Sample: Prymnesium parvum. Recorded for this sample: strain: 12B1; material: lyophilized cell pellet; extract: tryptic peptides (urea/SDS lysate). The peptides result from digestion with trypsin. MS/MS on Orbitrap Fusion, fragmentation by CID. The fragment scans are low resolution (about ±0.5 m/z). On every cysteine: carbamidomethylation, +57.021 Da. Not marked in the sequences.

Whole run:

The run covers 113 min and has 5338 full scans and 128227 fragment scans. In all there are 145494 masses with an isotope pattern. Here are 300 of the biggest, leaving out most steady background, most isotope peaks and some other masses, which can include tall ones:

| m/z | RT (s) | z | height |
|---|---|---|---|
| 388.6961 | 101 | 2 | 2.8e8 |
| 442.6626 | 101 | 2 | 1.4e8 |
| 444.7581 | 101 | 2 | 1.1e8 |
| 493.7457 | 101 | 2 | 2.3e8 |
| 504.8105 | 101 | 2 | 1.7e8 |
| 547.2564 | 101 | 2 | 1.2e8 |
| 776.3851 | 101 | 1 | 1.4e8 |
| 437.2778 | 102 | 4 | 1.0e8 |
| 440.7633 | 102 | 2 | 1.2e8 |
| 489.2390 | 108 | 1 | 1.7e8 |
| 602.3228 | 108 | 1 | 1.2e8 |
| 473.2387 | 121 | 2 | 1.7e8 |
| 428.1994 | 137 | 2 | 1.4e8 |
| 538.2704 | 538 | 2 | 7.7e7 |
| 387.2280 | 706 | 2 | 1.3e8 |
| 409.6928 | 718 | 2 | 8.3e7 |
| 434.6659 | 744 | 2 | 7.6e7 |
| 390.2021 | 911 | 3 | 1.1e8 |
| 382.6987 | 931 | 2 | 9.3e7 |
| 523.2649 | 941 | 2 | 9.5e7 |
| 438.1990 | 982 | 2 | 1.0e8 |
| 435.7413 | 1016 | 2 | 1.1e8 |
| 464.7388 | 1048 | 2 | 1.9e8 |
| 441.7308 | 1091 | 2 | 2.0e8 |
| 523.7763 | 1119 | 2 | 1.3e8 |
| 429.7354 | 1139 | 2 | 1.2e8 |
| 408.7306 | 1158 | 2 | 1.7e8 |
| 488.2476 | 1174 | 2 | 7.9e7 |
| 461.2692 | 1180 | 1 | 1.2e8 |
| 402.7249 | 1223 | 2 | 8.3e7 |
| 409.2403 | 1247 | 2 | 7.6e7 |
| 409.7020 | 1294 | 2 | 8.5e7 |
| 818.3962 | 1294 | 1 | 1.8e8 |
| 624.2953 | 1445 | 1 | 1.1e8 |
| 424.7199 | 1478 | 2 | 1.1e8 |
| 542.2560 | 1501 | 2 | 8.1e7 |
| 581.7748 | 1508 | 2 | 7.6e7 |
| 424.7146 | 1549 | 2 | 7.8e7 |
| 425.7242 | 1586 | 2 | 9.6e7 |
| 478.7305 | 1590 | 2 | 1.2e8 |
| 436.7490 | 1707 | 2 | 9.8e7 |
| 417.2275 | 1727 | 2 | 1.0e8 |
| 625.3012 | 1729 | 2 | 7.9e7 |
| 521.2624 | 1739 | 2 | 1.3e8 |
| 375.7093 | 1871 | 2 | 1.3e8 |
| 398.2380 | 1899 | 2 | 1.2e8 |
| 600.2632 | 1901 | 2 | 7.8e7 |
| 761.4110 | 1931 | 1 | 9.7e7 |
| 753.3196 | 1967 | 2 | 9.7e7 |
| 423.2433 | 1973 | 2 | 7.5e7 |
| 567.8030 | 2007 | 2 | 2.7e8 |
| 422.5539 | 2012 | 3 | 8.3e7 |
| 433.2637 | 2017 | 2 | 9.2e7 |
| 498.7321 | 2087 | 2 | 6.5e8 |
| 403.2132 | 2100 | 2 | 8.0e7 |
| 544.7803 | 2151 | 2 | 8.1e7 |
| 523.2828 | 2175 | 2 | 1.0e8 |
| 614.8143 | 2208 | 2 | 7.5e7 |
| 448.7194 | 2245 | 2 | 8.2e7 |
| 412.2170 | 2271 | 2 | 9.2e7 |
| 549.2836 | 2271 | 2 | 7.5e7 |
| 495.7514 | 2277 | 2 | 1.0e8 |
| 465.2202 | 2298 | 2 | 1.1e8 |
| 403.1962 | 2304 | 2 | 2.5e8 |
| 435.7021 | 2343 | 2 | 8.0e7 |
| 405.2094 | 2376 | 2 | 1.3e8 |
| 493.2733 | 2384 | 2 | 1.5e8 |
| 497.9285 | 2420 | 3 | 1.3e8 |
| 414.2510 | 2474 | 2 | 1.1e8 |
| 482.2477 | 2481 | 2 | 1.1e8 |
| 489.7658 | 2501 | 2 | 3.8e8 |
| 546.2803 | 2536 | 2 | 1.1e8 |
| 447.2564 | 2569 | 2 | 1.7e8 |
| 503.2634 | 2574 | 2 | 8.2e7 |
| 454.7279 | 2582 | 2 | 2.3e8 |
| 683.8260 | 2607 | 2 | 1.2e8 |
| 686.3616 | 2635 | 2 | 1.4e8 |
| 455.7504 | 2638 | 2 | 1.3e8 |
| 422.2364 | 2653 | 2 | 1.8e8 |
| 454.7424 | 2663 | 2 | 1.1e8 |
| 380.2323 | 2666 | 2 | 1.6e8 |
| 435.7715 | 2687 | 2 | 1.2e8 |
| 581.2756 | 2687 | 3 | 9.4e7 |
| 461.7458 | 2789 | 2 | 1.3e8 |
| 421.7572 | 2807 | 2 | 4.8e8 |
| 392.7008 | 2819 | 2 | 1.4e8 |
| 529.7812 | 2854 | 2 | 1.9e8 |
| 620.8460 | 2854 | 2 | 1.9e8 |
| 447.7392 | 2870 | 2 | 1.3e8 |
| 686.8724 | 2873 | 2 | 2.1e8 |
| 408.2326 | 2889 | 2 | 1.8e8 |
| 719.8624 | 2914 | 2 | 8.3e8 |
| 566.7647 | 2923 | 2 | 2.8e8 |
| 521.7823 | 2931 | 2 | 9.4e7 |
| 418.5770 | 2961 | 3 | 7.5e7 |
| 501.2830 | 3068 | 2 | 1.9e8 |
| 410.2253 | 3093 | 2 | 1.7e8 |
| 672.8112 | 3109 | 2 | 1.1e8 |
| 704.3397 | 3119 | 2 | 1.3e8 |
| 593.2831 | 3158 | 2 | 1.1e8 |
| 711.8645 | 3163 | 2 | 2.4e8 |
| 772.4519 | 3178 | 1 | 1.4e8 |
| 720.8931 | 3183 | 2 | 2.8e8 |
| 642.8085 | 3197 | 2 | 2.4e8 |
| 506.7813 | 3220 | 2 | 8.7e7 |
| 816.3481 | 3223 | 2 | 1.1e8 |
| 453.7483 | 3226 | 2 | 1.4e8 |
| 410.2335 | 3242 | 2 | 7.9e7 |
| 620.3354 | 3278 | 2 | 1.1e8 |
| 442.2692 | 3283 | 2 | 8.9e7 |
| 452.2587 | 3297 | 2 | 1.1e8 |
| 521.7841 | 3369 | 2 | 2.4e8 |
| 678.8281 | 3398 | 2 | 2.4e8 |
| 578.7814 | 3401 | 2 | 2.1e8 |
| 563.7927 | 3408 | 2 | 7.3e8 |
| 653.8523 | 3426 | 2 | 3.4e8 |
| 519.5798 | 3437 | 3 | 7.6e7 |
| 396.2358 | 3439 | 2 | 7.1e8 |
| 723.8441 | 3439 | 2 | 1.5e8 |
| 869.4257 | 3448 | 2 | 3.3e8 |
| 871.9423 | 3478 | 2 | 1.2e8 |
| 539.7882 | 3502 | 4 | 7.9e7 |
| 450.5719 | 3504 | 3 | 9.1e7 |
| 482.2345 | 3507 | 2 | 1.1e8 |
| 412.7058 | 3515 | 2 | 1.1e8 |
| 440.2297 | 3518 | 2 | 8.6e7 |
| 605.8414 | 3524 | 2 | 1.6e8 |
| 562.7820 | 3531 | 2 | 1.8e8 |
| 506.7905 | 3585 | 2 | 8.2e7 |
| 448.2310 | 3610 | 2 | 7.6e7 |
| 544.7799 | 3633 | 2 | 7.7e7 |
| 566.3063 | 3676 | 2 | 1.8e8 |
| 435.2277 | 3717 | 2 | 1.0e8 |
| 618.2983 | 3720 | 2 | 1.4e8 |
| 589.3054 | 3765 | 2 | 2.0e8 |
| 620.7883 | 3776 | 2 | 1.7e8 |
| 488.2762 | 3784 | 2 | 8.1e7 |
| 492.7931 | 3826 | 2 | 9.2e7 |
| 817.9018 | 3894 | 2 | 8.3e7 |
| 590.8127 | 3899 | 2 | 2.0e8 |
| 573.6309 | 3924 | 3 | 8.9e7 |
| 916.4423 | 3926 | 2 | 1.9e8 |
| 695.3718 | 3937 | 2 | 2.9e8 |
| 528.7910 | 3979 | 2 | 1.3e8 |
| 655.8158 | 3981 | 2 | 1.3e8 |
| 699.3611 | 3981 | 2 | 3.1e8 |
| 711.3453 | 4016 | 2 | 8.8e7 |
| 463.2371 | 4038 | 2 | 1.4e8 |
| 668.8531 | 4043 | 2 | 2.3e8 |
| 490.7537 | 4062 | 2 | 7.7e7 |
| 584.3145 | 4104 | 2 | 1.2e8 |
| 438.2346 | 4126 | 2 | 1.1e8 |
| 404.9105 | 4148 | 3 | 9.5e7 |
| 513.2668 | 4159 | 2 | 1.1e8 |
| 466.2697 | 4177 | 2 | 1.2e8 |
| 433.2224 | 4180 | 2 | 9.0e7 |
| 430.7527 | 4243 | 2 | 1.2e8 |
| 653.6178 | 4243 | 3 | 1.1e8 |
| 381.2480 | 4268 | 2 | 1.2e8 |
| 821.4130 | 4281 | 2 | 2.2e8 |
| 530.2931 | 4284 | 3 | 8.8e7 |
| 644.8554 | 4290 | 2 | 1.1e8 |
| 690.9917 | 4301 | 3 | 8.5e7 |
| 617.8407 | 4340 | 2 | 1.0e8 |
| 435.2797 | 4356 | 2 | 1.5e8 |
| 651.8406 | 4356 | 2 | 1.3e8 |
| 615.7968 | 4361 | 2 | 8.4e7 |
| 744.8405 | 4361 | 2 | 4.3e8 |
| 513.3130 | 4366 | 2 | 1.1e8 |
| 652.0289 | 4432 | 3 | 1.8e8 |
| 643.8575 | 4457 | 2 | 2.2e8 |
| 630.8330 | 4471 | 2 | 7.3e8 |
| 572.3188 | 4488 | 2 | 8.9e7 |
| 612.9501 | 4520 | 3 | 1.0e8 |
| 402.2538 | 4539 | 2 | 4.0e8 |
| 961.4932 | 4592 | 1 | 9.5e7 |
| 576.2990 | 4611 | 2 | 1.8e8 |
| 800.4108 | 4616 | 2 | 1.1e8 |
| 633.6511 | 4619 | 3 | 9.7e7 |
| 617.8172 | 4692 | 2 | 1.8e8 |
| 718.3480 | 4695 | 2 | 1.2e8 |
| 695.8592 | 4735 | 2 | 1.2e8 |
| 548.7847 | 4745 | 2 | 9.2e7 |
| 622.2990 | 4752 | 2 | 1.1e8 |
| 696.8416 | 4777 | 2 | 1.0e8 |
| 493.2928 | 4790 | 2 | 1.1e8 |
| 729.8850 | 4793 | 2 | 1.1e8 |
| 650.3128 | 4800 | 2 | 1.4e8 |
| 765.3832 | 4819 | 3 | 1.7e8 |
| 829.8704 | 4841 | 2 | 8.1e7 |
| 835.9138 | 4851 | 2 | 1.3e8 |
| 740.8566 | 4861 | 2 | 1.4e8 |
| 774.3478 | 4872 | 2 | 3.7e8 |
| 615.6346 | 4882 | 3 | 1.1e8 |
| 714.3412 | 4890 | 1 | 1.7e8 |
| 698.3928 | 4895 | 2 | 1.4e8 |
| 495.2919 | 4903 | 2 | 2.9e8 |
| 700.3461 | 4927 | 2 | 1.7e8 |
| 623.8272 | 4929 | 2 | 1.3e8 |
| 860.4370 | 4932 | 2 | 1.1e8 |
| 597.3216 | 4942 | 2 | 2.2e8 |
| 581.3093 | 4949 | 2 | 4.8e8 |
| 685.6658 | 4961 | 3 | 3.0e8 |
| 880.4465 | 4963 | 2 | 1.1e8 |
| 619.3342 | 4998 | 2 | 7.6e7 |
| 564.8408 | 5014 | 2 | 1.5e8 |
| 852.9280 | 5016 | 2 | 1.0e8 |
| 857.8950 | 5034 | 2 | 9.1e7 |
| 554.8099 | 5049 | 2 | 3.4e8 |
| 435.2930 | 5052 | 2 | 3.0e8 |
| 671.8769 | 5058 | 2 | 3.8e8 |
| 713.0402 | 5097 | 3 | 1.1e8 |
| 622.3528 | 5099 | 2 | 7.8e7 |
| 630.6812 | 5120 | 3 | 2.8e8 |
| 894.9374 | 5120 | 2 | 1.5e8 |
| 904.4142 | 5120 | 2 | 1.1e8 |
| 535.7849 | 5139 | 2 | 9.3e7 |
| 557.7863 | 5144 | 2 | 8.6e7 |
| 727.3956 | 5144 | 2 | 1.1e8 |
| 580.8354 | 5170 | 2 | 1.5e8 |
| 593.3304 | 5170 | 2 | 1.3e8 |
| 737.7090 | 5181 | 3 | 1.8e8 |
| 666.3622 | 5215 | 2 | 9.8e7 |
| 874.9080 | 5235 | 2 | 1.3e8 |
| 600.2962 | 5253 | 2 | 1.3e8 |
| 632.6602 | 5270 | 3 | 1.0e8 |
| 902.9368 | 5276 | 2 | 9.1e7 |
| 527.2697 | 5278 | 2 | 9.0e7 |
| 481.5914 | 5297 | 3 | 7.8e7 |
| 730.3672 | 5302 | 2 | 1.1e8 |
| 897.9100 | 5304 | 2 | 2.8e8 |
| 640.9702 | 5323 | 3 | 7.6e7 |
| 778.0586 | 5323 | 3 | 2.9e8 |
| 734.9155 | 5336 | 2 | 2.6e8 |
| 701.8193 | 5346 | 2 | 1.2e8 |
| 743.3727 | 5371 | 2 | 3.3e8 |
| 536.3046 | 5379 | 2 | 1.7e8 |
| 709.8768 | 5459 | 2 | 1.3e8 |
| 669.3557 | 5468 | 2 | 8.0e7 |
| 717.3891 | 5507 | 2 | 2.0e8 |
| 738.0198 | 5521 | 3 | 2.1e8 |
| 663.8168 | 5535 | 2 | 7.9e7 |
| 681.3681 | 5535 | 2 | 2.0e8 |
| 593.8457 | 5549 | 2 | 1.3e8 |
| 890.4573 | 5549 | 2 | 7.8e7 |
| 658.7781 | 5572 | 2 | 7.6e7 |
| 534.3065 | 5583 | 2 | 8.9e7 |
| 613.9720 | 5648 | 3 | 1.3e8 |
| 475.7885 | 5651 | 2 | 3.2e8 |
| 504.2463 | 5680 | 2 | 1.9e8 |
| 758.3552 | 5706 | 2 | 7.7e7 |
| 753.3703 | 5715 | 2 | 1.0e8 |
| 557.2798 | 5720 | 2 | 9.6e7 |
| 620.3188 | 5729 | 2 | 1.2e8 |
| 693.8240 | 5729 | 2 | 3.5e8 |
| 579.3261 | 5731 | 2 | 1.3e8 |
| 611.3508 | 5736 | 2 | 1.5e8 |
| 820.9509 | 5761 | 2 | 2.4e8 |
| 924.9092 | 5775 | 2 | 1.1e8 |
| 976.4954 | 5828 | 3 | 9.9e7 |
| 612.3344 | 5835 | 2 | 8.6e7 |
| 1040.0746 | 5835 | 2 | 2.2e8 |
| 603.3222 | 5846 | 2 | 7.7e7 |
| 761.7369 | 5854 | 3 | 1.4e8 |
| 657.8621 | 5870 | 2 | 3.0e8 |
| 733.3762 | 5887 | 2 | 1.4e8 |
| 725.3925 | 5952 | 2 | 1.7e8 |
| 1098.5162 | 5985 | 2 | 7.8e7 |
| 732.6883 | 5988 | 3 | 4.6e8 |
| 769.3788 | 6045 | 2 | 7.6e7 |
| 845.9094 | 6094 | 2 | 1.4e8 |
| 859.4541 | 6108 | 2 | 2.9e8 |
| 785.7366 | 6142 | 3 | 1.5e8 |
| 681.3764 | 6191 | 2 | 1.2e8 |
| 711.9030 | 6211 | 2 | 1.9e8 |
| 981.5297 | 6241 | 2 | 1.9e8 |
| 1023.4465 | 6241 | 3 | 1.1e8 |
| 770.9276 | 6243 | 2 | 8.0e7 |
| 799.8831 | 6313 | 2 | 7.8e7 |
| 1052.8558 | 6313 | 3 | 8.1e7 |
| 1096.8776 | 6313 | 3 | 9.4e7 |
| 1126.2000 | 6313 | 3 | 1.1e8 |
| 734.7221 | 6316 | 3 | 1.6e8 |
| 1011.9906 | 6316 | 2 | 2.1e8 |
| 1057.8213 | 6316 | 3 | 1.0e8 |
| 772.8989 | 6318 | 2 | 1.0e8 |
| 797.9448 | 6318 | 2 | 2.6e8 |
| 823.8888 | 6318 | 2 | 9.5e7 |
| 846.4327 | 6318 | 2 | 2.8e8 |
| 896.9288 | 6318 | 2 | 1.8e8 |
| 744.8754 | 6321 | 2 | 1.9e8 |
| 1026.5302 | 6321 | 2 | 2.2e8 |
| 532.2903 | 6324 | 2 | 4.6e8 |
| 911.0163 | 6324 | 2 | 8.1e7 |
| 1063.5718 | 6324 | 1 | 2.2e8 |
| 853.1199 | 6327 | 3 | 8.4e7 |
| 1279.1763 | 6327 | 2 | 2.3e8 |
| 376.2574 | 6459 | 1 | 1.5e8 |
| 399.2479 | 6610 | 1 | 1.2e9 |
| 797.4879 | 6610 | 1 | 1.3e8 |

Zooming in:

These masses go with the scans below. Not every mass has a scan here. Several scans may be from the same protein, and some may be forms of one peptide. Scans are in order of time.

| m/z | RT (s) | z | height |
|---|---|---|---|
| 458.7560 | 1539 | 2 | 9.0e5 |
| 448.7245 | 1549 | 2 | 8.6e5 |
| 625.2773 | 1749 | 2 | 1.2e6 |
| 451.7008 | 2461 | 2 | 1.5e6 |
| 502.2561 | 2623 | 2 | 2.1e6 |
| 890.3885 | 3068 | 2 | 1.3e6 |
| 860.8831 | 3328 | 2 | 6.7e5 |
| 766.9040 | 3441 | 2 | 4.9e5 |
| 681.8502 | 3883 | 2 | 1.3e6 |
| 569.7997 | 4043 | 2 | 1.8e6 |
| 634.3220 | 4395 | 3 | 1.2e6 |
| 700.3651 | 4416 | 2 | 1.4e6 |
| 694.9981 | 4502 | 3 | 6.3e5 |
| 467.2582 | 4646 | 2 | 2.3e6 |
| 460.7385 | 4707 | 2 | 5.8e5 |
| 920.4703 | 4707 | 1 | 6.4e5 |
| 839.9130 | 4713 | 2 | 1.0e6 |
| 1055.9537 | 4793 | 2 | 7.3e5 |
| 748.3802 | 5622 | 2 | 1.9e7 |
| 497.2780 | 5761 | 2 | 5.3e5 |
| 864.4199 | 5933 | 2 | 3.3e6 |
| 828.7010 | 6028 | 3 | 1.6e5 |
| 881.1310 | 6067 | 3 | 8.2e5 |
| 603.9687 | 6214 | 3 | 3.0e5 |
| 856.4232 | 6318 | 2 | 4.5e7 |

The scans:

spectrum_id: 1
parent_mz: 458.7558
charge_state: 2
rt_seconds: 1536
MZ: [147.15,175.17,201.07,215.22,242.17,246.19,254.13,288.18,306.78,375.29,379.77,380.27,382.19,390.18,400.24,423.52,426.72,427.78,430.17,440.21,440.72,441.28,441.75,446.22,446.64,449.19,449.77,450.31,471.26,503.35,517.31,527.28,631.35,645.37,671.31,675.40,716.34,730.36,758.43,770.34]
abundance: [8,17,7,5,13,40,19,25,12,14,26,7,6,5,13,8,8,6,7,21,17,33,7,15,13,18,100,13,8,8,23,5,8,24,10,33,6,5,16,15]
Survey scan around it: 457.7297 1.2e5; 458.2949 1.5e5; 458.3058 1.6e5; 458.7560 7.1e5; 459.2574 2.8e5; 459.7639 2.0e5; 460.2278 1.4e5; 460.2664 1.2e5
Proposed sequence: GTLQAAEVK (firm)
Peak annotations: 147.15: y1 | 246.19: y2 | 254.13: b3-18 | 375.29: y3 | 379.77: y7(2+) | 382.19: b4-18 | 400.24: b4 | 430.17: y8(2+) | 446.22: y4 | 449.77: parent-18(2+) | 471.26: b5 | 517.31: y5 | 645.37: y6 | 671.31: b7 | 758.43: y7 | 770.34: b8

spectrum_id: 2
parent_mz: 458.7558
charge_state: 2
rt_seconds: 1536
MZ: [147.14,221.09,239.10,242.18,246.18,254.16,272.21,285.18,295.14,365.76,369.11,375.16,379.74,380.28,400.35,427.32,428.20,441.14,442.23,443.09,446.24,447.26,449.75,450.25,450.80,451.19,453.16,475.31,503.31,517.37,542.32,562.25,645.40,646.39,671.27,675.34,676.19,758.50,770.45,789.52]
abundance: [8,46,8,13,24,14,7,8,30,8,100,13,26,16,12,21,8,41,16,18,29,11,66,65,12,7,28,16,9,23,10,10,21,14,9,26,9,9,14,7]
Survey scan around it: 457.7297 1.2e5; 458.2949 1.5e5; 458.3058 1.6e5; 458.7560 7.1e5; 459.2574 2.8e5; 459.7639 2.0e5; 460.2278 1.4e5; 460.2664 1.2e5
Same precursor as scan 1 and at about the same time. The peaks in common include that scan's y1, y2, y3, y4, y5, y6, y7 and y7(2+).
Proposed sequence: GTLQAAEVK (firm)
Peak annotations: 147.14: y1 | 246.18: y2 | 254.16: b3-18 | 272.21: b3 | 375.16: y3 | 379.74: y7(2+) | 400.35: b4 | 446.24: y4 | 447.26: y4 iso1 | 449.75: parent-18(2+) | 517.37: y5 | 542.32: b6 | 645.40: y6 | 671.27: b7 | 758.50: y7 | 770.45: b8

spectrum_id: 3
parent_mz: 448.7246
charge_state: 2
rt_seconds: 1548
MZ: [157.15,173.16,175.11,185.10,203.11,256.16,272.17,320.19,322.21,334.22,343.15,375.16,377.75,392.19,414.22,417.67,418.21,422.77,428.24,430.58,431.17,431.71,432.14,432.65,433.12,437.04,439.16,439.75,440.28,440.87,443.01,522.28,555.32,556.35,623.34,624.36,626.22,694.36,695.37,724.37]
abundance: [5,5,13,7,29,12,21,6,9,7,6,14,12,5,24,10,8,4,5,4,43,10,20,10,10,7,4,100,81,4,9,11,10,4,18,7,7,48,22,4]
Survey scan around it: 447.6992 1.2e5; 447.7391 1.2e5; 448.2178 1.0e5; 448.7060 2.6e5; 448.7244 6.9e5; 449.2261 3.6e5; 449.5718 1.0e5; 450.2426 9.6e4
Proposed sequence: TTATAEFR (firm)
Peak annotations: 157.15: y1-18 | 175.11: y1 or a2 | 185.10: b2-18 | 203.11: b2 | 256.16: b3-18 | 322.21: y2 | 375.16: b4 | 418.21: a5 | 428.24: b5-18 | 439.75: parent-18(2+) | 522.28: y4 | 623.34: y5 | 624.36: y5 iso1 | 694.36: y6 | 695.37: y6 iso1

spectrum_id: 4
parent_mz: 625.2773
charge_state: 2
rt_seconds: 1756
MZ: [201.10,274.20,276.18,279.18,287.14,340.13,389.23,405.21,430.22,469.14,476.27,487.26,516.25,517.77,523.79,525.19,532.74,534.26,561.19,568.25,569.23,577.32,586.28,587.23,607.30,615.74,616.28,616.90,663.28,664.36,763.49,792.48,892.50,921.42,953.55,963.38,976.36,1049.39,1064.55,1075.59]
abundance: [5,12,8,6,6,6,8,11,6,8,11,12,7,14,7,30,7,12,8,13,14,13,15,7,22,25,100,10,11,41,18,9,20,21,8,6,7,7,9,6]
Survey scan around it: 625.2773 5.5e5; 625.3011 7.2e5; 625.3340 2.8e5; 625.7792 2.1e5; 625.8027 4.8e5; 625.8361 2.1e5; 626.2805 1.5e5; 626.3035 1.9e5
Proposed sequence: SLQEEEEETR (firm)
Peak annotations: 201.10: b2 | 276.18: y2 | 405.21: y3 | 430.22: a4 | 525.19: y8(2+) | 534.26: y4 | 569.23: b5-18 | 587.23: b5 | 616.28: parent-18(2+) | 663.28: y5 | 792.48: y6 | 921.42: y7 | 1049.39: y8 | 1075.59: b9

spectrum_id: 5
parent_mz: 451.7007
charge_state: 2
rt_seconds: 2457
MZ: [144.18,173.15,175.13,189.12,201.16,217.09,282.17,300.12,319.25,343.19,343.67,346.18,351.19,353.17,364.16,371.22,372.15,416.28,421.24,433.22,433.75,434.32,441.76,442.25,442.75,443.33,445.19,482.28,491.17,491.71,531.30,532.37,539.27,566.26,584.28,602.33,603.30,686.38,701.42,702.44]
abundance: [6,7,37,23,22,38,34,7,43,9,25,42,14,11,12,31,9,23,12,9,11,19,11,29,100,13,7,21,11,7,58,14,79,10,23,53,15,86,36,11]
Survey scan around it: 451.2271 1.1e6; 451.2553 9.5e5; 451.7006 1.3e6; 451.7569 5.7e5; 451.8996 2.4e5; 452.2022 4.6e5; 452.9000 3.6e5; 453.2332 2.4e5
Proposed sequence: DTFGYGSR (firm)
Peak annotations: 175.13: y1 | 189.12: a2 | 217.09: b2 | 319.25: y3 | 343.67: y6(2+) | 346.18: b3-18 | 364.16: b3 | 421.24: b4 | 442.75: parent-18(2+) | 482.28: y4 | 539.27: y5 | 566.26: b5-18 | 584.28: b5 | 686.38: y6

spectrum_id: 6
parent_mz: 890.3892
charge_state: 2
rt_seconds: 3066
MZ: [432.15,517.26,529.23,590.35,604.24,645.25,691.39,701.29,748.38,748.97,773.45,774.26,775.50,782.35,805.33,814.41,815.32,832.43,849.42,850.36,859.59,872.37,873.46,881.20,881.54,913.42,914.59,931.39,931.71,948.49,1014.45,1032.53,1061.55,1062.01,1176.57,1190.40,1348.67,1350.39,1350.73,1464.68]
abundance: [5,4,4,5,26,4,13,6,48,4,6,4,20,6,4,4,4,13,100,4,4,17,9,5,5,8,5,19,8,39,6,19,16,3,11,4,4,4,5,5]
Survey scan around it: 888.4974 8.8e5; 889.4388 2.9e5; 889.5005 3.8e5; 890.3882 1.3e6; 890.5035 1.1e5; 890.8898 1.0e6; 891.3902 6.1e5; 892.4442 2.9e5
Proposed sequence: SEVNCELVTGSGDEQR (firm)
Peak annotations: 432.15: y3 | 529.23: y4-18 | 590.35: b5 | 604.24: y5 | 691.39: y6 | 701.29: b6-18 | 748.38: y7 | 773.45: y14-18(2+) | 782.35: y14(2+) | 814.41: b7-18 | 832.43: b7 | 849.42: y8 | 850.36: y8 iso1 | 881.54: parent-18(2+) | 913.42: b8-18 | 931.39: b8 | 948.49: y9 | 1014.45: b9-18 | 1032.53: b9 | 1061.55: y10 | 1176.57: b11 | 1348.67: b13 | 1350.73: y12 | 1464.68: y13

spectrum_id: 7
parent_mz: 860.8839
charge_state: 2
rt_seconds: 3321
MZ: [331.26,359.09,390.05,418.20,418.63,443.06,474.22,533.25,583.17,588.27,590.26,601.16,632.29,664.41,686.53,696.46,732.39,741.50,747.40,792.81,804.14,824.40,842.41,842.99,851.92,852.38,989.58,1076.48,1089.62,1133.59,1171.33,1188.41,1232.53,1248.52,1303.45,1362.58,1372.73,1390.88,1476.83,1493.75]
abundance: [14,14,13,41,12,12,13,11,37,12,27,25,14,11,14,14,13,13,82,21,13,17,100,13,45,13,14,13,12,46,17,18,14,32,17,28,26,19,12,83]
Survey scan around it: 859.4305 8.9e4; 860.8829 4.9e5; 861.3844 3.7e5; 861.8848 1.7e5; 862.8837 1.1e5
Proposed sequence: VQMNDGSEIDVDSPSK (firm)
Peak annotations: 331.26: y3 or a3 | 359.09: b3 | 418.20: y4 | 533.25: y5 | 588.27: b5 | 632.29: y6 | 732.39: b7 | 747.40: y7 | 851.92: parent-18(2+) | 989.58: y9 | 1076.48: y10 | 1089.62: b10 | 1133.59: y11 | 1171.33: b11-17 | 1188.41: b11 | 1248.52: y12 | 1303.45: b12 | 1362.58: y13 | 1493.75: y14

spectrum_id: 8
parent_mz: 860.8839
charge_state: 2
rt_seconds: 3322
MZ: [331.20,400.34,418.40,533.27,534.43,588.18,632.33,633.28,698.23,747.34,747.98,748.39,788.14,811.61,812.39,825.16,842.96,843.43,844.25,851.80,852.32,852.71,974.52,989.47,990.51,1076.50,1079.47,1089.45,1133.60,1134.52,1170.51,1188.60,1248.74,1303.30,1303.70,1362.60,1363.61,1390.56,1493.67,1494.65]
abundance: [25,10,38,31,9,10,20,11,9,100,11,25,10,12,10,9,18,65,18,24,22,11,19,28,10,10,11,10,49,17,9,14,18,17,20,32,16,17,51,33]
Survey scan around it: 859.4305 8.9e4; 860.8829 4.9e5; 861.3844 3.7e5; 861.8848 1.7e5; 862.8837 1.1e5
Same precursor as scan 7 and at about the same time. The peaks in common include scan 7's y6, y7, y9, y10, y11, y12, y13 and y14.
Proposed sequence: VQMNDGSEIDVDSPSK (firm)
Peak annotations: 331.20: y3 or a3 | 418.40: y4 | 533.27: y5 | 534.43: y5 iso1 | 588.18: b5 | 632.33: y6 | 633.28: y6 iso1 | 747.34: y7 | 811.61: y15(2+) | 843.43: y8-17 or b8-18 | 851.80: parent-18(2+) | 974.52: b9 | 989.47: y9 | 990.51: y9 iso1 | 1076.50: y10 | 1089.45: b10 | 1133.60: y11 | 1134.52: y11 iso1 | 1170.51: b11-18 | 1188.60: b11 | 1248.74: y12 | 1303.70: b12 | 1362.60: y13 | 1363.61: y13 iso1 | 1390.56: b13 | 1493.67: y14 | 1494.65: y14 iso1

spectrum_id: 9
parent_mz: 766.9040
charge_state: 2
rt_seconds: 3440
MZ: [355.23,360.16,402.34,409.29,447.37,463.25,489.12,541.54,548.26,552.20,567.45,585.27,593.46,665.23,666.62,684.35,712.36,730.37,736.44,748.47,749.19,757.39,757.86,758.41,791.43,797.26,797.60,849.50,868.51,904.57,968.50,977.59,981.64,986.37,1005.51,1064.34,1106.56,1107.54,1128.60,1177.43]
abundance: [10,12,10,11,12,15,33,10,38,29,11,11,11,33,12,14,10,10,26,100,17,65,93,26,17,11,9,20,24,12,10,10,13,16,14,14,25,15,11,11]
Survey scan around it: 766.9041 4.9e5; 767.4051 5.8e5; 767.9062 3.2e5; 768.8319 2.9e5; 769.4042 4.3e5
Proposed sequence: VLQQSQIALM[Oxidation]TER (firm)
Peak annotations: 489.12: y8(2+) | 552.20: y4 | 665.23: y5 | 684.35: b6 | 736.44: y6 | 757.86: parent-18(2+) | 797.60: b7 | 849.50: y7 | 868.51: b8 | 977.59: y8 | 981.64: b9 | 1064.34: y9 | 1128.60: b10

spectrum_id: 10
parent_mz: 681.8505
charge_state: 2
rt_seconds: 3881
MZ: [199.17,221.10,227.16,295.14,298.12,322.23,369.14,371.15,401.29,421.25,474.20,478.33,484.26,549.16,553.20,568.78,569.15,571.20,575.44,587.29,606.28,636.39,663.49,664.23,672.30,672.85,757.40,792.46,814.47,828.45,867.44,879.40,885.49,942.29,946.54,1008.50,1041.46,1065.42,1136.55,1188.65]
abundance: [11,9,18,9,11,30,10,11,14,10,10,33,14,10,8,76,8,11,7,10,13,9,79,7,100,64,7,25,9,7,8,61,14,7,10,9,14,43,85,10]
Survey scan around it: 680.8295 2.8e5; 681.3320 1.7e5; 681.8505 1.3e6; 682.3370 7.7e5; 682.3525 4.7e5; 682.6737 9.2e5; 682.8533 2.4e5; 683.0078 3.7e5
Proposed sequence: LIAGESEGGAGVFR (firm)
Peak annotations: 199.17: a2 | 227.16: b2 | 298.12: b3 | 322.23: y2 | 421.25: y3 | 478.33: y4 | 484.26: b5 | 549.16: y5 | 553.20: b6-18 | 568.78: y12(2+) | 571.20: b6 | 606.28: y6 | 663.49: y7 | 672.85: parent-18(2+) | 757.40: b8 | 792.46: y8 | 814.47: b9 | 867.44: b10-18 | 879.40: y9 | 885.49: b10 | 942.29: b11 | 1008.50: y10 | 1041.46: b12 | 1065.42: y11 | 1136.55: y12 | 1188.65: b13

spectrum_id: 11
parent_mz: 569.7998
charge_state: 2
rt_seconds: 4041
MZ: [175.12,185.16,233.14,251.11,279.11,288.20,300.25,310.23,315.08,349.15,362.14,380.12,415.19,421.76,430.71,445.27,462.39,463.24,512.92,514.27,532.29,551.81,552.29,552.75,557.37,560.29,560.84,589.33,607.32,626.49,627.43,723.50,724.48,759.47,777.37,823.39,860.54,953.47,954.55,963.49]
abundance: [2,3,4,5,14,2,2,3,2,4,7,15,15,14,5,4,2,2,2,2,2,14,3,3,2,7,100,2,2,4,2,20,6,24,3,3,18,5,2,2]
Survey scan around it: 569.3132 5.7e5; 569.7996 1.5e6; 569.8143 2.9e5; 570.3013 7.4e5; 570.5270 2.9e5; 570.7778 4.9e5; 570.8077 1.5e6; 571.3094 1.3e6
Proposed sequence: YDTPSLLTTK (firm)
Peak annotations: 251.11: a2 | 279.11: b2 | 349.15: y3 | 362.14: b3-18 | 380.12: b3 | 421.76: y8-18(2+) | 430.71: y8(2+) | 445.27: y4-17 | 462.39: y4 | 557.37: y5-18 | 560.84: parent-18(2+) | 759.47: y7 | 860.54: y8

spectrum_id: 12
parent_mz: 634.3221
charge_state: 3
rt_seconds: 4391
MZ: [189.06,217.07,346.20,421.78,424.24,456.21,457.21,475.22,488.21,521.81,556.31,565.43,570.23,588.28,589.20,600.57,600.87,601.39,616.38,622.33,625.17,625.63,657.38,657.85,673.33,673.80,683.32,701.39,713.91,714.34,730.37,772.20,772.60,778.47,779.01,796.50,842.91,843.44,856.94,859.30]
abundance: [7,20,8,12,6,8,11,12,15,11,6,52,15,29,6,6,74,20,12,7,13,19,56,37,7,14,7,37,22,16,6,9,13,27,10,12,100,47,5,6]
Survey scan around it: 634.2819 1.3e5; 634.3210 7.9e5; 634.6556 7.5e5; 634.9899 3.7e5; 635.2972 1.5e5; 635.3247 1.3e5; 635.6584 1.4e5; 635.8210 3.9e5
Proposed sequence: SEEELLASEATERPLAR (firm)
Peak annotations: 189.06: a2 | 217.07: b2 | 346.20: b3 | 456.21: y4 | 457.21: b4-18 or y8(2+) | 475.22: b4 | 565.43: y10(2+) | 570.23: b5-18 | 588.28: b5 | 589.20: b5 iso1 | 600.87: y11(2+) | 657.38: y12(2+) | 673.33: a6 | 683.32: b6-18 | 701.39: b6 | 713.91: y13(2+) | 772.20: b14(2+) | 778.47: y14(2+) | 842.91: y15(2+)

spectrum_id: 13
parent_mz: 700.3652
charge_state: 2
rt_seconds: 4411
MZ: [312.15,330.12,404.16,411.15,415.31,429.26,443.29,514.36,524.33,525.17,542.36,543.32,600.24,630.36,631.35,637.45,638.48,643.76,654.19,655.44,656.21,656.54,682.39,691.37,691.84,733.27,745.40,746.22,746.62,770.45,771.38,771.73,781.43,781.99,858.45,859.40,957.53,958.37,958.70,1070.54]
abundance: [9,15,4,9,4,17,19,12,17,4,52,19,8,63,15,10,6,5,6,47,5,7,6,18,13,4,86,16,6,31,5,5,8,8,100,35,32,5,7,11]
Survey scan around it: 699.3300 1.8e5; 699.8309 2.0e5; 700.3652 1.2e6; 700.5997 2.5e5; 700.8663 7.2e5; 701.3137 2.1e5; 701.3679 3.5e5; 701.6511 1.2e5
Proposed sequence: ISELVLDPEQEK (firm)
Peak annotations: 312.15: b3-18 | 330.12: b3 | 404.16: y3 | 415.31: a4 | 443.29: b4 | 514.36: a5 | 524.33: b5-18 | 525.17: b5-18 iso1 | 542.36: b5 | 543.32: b5 iso1 | 630.36: y5 | 631.35: y5 iso1 | 637.45: b6-18 | 655.44: b6 | 691.37: parent-18(2+) | 745.40: y6 | 746.22: y6 iso1 | 770.45: b7 | 771.38: b7 iso1 | 858.45: y7 | 859.40: y7 iso1 | 957.53: y8 | 958.37: y8 iso1 | 1070.54: y9

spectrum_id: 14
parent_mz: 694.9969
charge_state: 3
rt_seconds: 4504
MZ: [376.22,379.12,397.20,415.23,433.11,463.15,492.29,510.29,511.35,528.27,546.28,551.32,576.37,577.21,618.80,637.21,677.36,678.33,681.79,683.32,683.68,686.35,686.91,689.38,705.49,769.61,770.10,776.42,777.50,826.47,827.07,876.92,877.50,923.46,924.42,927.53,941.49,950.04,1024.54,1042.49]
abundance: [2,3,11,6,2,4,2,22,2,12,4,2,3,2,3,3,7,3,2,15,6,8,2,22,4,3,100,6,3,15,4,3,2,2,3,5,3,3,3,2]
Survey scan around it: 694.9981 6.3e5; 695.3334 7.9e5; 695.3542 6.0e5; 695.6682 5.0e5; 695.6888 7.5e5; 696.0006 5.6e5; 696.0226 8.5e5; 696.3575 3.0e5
Proposed sequence: QGDTSGDREITFAEISAASK (good)
Peak annotations: 376.22: y4 | 528.27: b6-18 | 546.28: b6 | 576.37: y6 | 689.38: parent-18(3+) | 705.49: y7 | 769.61: y14(2+) | 776.42: y8 | 777.50: y8 iso1 | 923.46: y9 | 1024.54: y10 | 1042.49: b10-17

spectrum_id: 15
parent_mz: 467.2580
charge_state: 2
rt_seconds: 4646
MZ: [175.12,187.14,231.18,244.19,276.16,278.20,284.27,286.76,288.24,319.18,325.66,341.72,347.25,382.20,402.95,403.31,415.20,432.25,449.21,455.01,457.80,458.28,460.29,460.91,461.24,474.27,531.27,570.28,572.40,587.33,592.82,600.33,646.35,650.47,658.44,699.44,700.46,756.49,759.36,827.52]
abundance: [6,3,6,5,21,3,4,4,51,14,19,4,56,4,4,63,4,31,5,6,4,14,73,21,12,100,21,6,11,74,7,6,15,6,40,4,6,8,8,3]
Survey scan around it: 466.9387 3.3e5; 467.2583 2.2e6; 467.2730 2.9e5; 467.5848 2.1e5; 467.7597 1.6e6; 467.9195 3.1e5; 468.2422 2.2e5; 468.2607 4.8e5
Proposed sequence: AGFAIADIR (firm)
Peak annotations: 175.12: y1 | 276.16: b3 | 288.24: y2 | 319.18: a4 | 347.25: b4 | 403.31: y3 | 458.28: parent-18(2+) | 460.29: b5 | 474.27: y4 | 531.27: b6 | 570.28: y5-17 | 587.33: y5 | 646.35: b7 | 658.44: y6 | 759.36: b8

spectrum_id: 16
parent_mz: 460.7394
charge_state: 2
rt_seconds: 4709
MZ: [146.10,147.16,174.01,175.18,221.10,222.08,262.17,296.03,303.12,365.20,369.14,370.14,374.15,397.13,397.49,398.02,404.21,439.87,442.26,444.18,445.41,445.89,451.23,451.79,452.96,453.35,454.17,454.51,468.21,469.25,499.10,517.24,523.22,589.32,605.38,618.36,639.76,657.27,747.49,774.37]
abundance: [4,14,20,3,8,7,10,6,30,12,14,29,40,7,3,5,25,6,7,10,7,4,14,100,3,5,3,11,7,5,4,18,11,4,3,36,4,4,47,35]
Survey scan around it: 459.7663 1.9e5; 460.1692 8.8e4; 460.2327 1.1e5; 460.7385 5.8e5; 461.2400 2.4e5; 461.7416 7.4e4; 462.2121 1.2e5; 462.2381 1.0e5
Proposed sequence: [Acetyl]-METITGVK (firm)
Peak annotations: 146.10: a1 | 147.16: y1 | 174.01: b1 | 303.12: b2 or y3 | 365.20: y7-18(2+) | 374.15: y7(2+) | 404.21: y4 or b3 | 451.79: parent-18(2+) | 517.24: b4 or y5 | 618.36: y6 | 657.27: b6-18 | 747.49: y7 | 774.37: b7

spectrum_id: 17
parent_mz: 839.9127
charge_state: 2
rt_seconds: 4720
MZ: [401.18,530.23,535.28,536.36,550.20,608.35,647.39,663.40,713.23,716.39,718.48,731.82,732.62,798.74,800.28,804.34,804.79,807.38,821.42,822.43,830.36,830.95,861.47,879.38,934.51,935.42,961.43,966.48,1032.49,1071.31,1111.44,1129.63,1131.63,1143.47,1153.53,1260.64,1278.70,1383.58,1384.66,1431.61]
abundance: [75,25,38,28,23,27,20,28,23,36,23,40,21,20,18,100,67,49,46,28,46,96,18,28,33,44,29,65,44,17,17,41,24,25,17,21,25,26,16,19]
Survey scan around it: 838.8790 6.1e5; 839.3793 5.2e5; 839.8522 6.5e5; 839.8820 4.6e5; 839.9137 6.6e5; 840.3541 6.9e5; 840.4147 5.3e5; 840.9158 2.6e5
Proposed sequence: YSLALVADQSTEPER (good)
Peak annotations: 401.18: y3 | 530.23: y4 | 647.39: b6 | 718.48: b7 | 830.95: parent-18(2+) | 961.43: y8 | 1032.49: y9 | 1131.63: y10 or b11-18 | 1260.64: b12-18 | 1278.70: b12

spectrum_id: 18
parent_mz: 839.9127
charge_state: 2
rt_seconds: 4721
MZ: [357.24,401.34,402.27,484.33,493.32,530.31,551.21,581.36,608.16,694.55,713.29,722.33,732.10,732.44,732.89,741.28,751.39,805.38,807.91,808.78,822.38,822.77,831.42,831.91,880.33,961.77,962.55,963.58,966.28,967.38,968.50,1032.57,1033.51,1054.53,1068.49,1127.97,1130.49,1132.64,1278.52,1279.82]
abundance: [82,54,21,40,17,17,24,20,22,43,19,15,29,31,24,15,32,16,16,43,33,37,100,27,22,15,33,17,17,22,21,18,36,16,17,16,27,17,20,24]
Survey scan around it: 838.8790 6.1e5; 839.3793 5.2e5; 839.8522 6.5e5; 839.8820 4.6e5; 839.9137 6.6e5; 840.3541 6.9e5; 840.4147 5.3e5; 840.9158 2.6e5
Same precursor as scan 17 and at about the same time. The peaks in common include scan 17's b12, y3 and y9.
Proposed sequence: YSLALVADQSTEPER (good)
Peak annotations: 401.34: y3 | 402.27: y3 iso1 | 530.31: y4 or b5-18 | 1032.57: y9 | 1132.64: b11-17 | 1278.52: b12

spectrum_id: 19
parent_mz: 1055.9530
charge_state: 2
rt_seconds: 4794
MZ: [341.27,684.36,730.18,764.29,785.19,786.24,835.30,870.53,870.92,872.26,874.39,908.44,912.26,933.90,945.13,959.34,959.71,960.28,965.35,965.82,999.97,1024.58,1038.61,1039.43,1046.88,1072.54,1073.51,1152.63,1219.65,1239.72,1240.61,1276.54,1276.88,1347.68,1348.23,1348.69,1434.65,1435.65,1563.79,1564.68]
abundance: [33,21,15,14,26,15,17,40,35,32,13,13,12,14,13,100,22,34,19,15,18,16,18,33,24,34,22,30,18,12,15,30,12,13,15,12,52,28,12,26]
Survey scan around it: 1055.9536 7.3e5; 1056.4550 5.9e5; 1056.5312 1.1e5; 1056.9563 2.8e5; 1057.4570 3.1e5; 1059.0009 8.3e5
Proposed sequence: LMSSEESAGFISSTGSDKDY (firm)
Peak annotations: 684.36: y6 | 764.29: b7 | 785.19: y7 | 786.24: y7 iso1 | 835.30: b8 | 872.26: y8 | 874.39: b9-18 | 933.90: y18(2+) | 959.34: y9 | 965.35: b19(2+) | 1039.43: b10 | 1046.88: parent-18(2+) | 1072.54: y10 | 1073.51: y10 iso1 | 1152.63: b11 | 1219.65: y11 | 1239.72: b12 | 1276.54: y12 | 1347.68: y13 | 1434.65: y14 | 1435.65: y14 iso1 | 1563.79: y15

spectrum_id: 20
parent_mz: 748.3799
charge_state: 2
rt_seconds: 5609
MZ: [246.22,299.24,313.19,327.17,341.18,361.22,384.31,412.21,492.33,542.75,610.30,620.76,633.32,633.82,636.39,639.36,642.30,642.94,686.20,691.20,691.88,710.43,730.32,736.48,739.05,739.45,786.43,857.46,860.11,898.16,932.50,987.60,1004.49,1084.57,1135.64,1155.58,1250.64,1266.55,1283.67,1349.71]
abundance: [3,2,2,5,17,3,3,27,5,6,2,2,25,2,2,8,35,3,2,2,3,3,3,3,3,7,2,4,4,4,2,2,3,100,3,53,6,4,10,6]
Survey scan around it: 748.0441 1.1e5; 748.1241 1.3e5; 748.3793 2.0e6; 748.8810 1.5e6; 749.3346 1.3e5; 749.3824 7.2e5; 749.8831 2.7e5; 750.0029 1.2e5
Proposed sequence: LVQAPNSFFMDVK (firm)
Peak annotations: 246.22: y2 | 313.19: a3 | 341.18: b3 | 361.22: y3 | 384.31: a4 | 412.21: b4 | 542.75: y9(2+) | 633.32: y11-18(2+) | 639.36: y5 | 642.30: y11(2+) | 691.88: y12(2+) | 710.43: b7 | 739.45: parent-18(2+) | 786.43: y6 | 857.46: b8 | 1004.49: b9 | 1084.57: y9 | 1135.64: b10 | 1155.58: y10 | 1250.64: b11 | 1266.55: y11-17 | 1283.67: y11 | 1349.71: b12

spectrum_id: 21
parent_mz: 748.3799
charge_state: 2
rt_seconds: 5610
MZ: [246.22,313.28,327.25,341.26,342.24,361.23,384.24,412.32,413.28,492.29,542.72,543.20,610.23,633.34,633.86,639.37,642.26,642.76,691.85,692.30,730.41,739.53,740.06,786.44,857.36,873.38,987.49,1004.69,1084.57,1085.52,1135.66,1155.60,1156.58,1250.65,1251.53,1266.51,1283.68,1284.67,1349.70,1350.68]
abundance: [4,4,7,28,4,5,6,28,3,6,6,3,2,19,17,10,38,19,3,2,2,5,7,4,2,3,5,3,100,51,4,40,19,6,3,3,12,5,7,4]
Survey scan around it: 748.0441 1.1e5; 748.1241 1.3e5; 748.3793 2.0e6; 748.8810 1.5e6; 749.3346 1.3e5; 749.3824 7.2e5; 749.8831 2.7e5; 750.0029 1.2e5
Same precursor as scan 20 and at about the same time. Recurring here: that scan's y5, y6, y9, y9(2+), y10, y11, y11(2+) and y12(2+).
Proposed sequence: LVQAPNSFFMDVK (firm)
Peak annotations: 246.22: y2 | 313.28: a3 | 341.26: b3 | 361.23: y3 | 384.24: a4 | 412.32: b4 | 413.28: b4 iso1 | 542.72: y9(2+) | 633.34: y11-18(2+) | 639.37: y5 | 642.26: y11(2+) | 691.85: y12(2+) | 739.53: parent-18(2+) | 786.44: y6 | 857.36: b8 | 873.38: y7 | 1004.69: b9 | 1084.57: y9 | 1085.52: y9 iso1 | 1135.66: b10 | 1155.60: y10 | 1156.58: y10 iso1 | 1250.65: b11 | 1251.53: b11 iso1 | 1283.68: y11 | 1284.67: y11 iso1 | 1349.70: b12 | 1350.68: b12 iso1

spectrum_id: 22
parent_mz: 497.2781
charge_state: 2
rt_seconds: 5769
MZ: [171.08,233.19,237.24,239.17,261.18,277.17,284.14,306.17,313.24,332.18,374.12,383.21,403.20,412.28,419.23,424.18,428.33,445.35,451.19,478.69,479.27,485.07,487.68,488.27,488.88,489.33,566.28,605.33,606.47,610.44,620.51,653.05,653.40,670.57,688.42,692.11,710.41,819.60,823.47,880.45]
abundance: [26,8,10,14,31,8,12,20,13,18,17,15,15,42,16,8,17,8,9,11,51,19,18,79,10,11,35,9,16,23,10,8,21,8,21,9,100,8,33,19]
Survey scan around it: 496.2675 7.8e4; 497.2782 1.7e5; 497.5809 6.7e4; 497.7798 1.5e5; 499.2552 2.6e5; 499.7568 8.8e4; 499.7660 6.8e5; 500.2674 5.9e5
Proposed sequence: LGLGSFIMR (firm)
Peak annotations: 171.08: b2 | 284.14: b3 | 306.17: y2 | 313.24: a4 | 412.28: y7(2+) | 419.23: y3 | 428.33: b5 | 488.27: parent-18(2+) | 566.28: y4 | 653.40: y5 | 670.57: b7-18 | 688.42: b7 | 710.41: y6 | 819.60: b8 | 823.47: y7 | 880.45: y8

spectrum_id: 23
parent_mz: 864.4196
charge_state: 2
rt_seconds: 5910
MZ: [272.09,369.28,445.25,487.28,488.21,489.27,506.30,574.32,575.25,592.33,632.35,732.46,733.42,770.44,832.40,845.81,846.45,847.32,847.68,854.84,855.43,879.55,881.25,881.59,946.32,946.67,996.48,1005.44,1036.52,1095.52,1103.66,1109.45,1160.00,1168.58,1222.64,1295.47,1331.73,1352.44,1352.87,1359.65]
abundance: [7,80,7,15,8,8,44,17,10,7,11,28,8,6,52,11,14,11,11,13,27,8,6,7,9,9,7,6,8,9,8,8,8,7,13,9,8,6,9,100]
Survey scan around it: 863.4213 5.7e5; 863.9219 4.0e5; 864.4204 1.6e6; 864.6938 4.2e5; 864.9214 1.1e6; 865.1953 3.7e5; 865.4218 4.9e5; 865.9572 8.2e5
Proposed sequence: [Acetyl]-SFVSM[Oxidation]GDVDLLHPPR (firm)
Peak annotations: 272.09: y2 | 369.28: y3 | 445.25: b4-18 | 506.30: y4 | 592.33: b5-18 | 732.46: y6 | 733.42: y6 iso1 | 855.43: parent-18(2+) | 881.59: b8 | 946.67: y8 | 996.48: b9 | 1109.45: b10 | 1222.64: b11 | 1331.73: a12 | 1352.87: y12 | 1359.65: b12

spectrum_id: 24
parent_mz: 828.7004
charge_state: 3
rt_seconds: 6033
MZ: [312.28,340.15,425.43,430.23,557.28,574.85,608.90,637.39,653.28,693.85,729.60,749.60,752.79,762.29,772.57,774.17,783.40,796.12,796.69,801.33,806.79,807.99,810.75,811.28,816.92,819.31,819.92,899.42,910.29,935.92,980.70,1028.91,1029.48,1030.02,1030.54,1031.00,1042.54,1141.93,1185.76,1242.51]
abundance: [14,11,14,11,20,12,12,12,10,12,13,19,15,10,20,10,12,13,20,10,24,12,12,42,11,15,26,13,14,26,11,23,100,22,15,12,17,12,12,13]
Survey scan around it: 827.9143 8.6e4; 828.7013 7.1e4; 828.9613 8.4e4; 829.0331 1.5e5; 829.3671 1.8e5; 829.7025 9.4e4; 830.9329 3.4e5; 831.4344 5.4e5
Proposed sequence: AGDALGEGEELDFDSSAYTMLHR (good)
Peak annotations: 312.28: y2 | 425.43: y3 | 653.28: b8-18 or b13(2+) | 935.92: y16(2+) | 1028.91: y18(2+) | 1042.54: b11

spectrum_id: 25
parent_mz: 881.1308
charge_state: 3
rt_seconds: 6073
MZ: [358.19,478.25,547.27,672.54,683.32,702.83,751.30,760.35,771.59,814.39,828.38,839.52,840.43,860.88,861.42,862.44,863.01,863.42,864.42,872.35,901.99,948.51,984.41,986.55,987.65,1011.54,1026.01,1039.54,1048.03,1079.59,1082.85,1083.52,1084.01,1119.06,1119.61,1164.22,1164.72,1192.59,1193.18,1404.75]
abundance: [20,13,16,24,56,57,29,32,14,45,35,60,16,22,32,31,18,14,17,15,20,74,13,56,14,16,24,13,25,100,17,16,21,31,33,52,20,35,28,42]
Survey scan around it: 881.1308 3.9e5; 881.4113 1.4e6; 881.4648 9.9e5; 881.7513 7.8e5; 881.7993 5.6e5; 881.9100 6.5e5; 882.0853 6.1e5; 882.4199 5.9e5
Proposed sequence: NTVYITTQPHGGNVLTSSVLAEALR (good)
Peak annotations: 478.25: b4 | 672.54: y6 | 683.32: b13-18(2+) | 771.59: y7 | 861.42: y17(2+) | 1026.01: y20(2+) | 1082.85: y21(2+) | 1164.22: y22(2+)

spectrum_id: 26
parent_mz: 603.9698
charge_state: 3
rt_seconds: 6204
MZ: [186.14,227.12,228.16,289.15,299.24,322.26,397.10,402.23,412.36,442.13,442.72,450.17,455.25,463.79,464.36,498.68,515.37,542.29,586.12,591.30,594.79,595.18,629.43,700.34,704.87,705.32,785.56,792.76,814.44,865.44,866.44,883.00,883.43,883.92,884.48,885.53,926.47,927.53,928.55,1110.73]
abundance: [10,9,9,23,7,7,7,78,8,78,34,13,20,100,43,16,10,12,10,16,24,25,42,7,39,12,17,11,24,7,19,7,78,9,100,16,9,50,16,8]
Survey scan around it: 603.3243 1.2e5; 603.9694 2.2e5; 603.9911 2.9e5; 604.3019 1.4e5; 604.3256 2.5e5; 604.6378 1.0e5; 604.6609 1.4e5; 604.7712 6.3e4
Proposed sequence: GKETIADVLPSFDDFR (good)
Peak annotations: 186.14: b2 | 322.26: y2 | 442.13: y7(2+) | 455.25: b9-18(2+) | 464.36: b9(2+) | 498.68: y8(2+) | 814.44: b8 | 865.44: y7-18 | 866.44: y7-17 | 883.43: y7 | 927.53: b9 | 928.55: b9 iso1

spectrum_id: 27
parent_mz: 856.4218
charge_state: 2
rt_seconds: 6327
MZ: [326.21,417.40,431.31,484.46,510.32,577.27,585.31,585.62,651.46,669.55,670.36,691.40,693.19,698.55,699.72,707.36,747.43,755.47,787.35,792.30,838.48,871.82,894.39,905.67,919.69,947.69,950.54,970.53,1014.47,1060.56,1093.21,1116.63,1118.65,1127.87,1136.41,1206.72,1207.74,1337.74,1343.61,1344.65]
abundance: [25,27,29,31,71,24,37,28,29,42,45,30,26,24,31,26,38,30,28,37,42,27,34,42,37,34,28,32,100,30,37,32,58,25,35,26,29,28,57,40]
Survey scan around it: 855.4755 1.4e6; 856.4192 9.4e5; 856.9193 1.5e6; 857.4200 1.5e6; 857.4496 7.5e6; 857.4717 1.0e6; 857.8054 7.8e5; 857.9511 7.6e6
Proposed sequence: [Acetyl]-SFVSMGDVDLLHPPR (good)
Peak annotations: 577.27: b5-17 | 651.46: b6 | 792.30: y14(2+) | 1118.65: y10 | 1206.72: b11 | 1343.61: b12 | 1344.65: b12 iso1

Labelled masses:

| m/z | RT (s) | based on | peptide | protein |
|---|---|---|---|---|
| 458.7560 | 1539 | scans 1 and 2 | GTLQAAEVK | aspartate--tRNA ligase (A0AB34JH65) |
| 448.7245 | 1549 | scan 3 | TTATAEFR | Molybdate-anion transporter (A0AB34J7B6) |
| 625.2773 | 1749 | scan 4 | SLQEEEEETR | Uncharacterized protein (A0AB34JZN0) |
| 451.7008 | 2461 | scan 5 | DTFGYGSR | SSD domain-containing protein (A0AB34K6L1) |
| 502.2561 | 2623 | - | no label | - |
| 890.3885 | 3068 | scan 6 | SEVNCELVTGSGDEQR | Uncharacterized protein (A0AB34ID77) |
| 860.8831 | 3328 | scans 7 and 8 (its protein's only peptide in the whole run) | VQMNDGSEIDVDSPSK | Translation factor GUF1 homolog, mitochondrial (A0AB34JQ63) (rests on one peptide) |
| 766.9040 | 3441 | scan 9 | VLQQSQIALM[Oxidation]TER | PCI domain-containing protein (A0AB34JKR1) |
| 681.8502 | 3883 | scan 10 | LIAGESEGGAGVFR | aspartate--tRNA ligase (A0AB34JH65) |
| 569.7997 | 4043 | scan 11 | YDTPSLLTTK | Uncharacterized protein (A0AB34IY88) |
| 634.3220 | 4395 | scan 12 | SEEELLASEATERPLAR | aspartate--tRNA ligase (A0AB34JH65) |
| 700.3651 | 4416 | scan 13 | ISELVLDPEQEK | Uncharacterized protein (A0AB34ID77) |
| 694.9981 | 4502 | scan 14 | QGDTSGDREITFAEISAASK | PCI domain-containing protein (A0AB34JKR1) |
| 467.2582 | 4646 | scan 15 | AGFAIADIR | Uncharacterized protein (A0AB34ID77) |
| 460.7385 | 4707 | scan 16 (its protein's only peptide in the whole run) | [Acetyl]-METITGVK | Uncharacterized protein (A0AB34IZ76) (rests on one peptide) |
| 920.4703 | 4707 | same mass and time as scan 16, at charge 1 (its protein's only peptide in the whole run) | [Acetyl]-METITGVK | Uncharacterized protein (A0AB34IZ76) (rests on one peptide) |
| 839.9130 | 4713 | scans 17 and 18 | YSLALVADQSTEPER | Uncharacterized protein (A0AB34JZN0) |
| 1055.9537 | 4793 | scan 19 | LMSSEESAGFISSTGSDKDY | Molybdate-anion transporter (A0AB34J7B6) |
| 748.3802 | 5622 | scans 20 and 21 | LVQAPNSFFMDVK | 40S ribosomal protein S27 (A0AB34IT54) |
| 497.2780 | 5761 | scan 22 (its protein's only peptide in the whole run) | LGLGSFIMR | AB hydrolase-1 domain-containing protein (A0AB34JWV4) (rests on one peptide) |
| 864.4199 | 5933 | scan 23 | [Acetyl]-SFVSM[Oxidation]GDVDLLHPPR | 40S ribosomal protein S27 (A0AB34IT54) |
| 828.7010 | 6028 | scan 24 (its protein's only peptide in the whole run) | AGDALGEGEELDFDSSAYTMLHR | Glutamate-rich WD repeat-containing protein 1 (A0AB34K8H2) (rests on one peptide) |
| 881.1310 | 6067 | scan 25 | NTVYITTQPHGGNVLTSSVLAEALR | SSD domain-containing protein (A0AB34K6L1) |
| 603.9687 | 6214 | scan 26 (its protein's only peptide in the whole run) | GKETIADVLPSFDDFR | Uncharacterized protein (A0AB34JFF0) (rests on one peptide) |
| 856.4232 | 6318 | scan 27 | [Acetyl]-SFVSMGDVDLLHPPR | 40S ribosomal protein S27 (A0AB34IT54) |

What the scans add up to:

- Scans 1, 2, 10 and 12: 3 peptides of aspartate--tRNA ligase (AB1Y20_022768, A0AB34JH65). These scans cover residues 207-215, 249-265 and 318-331 of its 596 residues.
- Scans 3 and 19: 2 peptides of Molybdate-anion transporter (AB1Y20_003807, A0AB34J7B6). These scans cover residues 31-38 and 450-469 of its 469 residues.
- Scans 4, 17 and 18: 2 peptides of Uncharacterized protein (AB1Y20_014840, A0AB34JZN0). These scans cover residues 6-15 and 202-216 of its 318 residues.
- Scans 5 and 25: 2 peptides of SSD domain-containing protein (AB1Y20_009680, A0AB34K6L1). These scans cover residues 83-90 and 92-116 of its 1035 residues.
- Scans 6, 13 and 15: 3 peptides of Uncharacterized protein (AB1Y20_016604, A0AB34ID77). These scans cover residues 214-229, 235-246 and 273-281 of its 303 residues.
- Scans 9 and 14: 2 peptides of PCI domain-containing protein (AB1Y20_021161, A0AB34JKR1). These scans cover residues 295-314 and 353-365 of its 388 residues.
- Scans 20, 21, 23 and 27: 2 peptides of 40S ribosomal protein S27 (AB1Y20_008434, A0AB34IT54). These scans cover residues 2-16 and 28-40 of its 88 residues.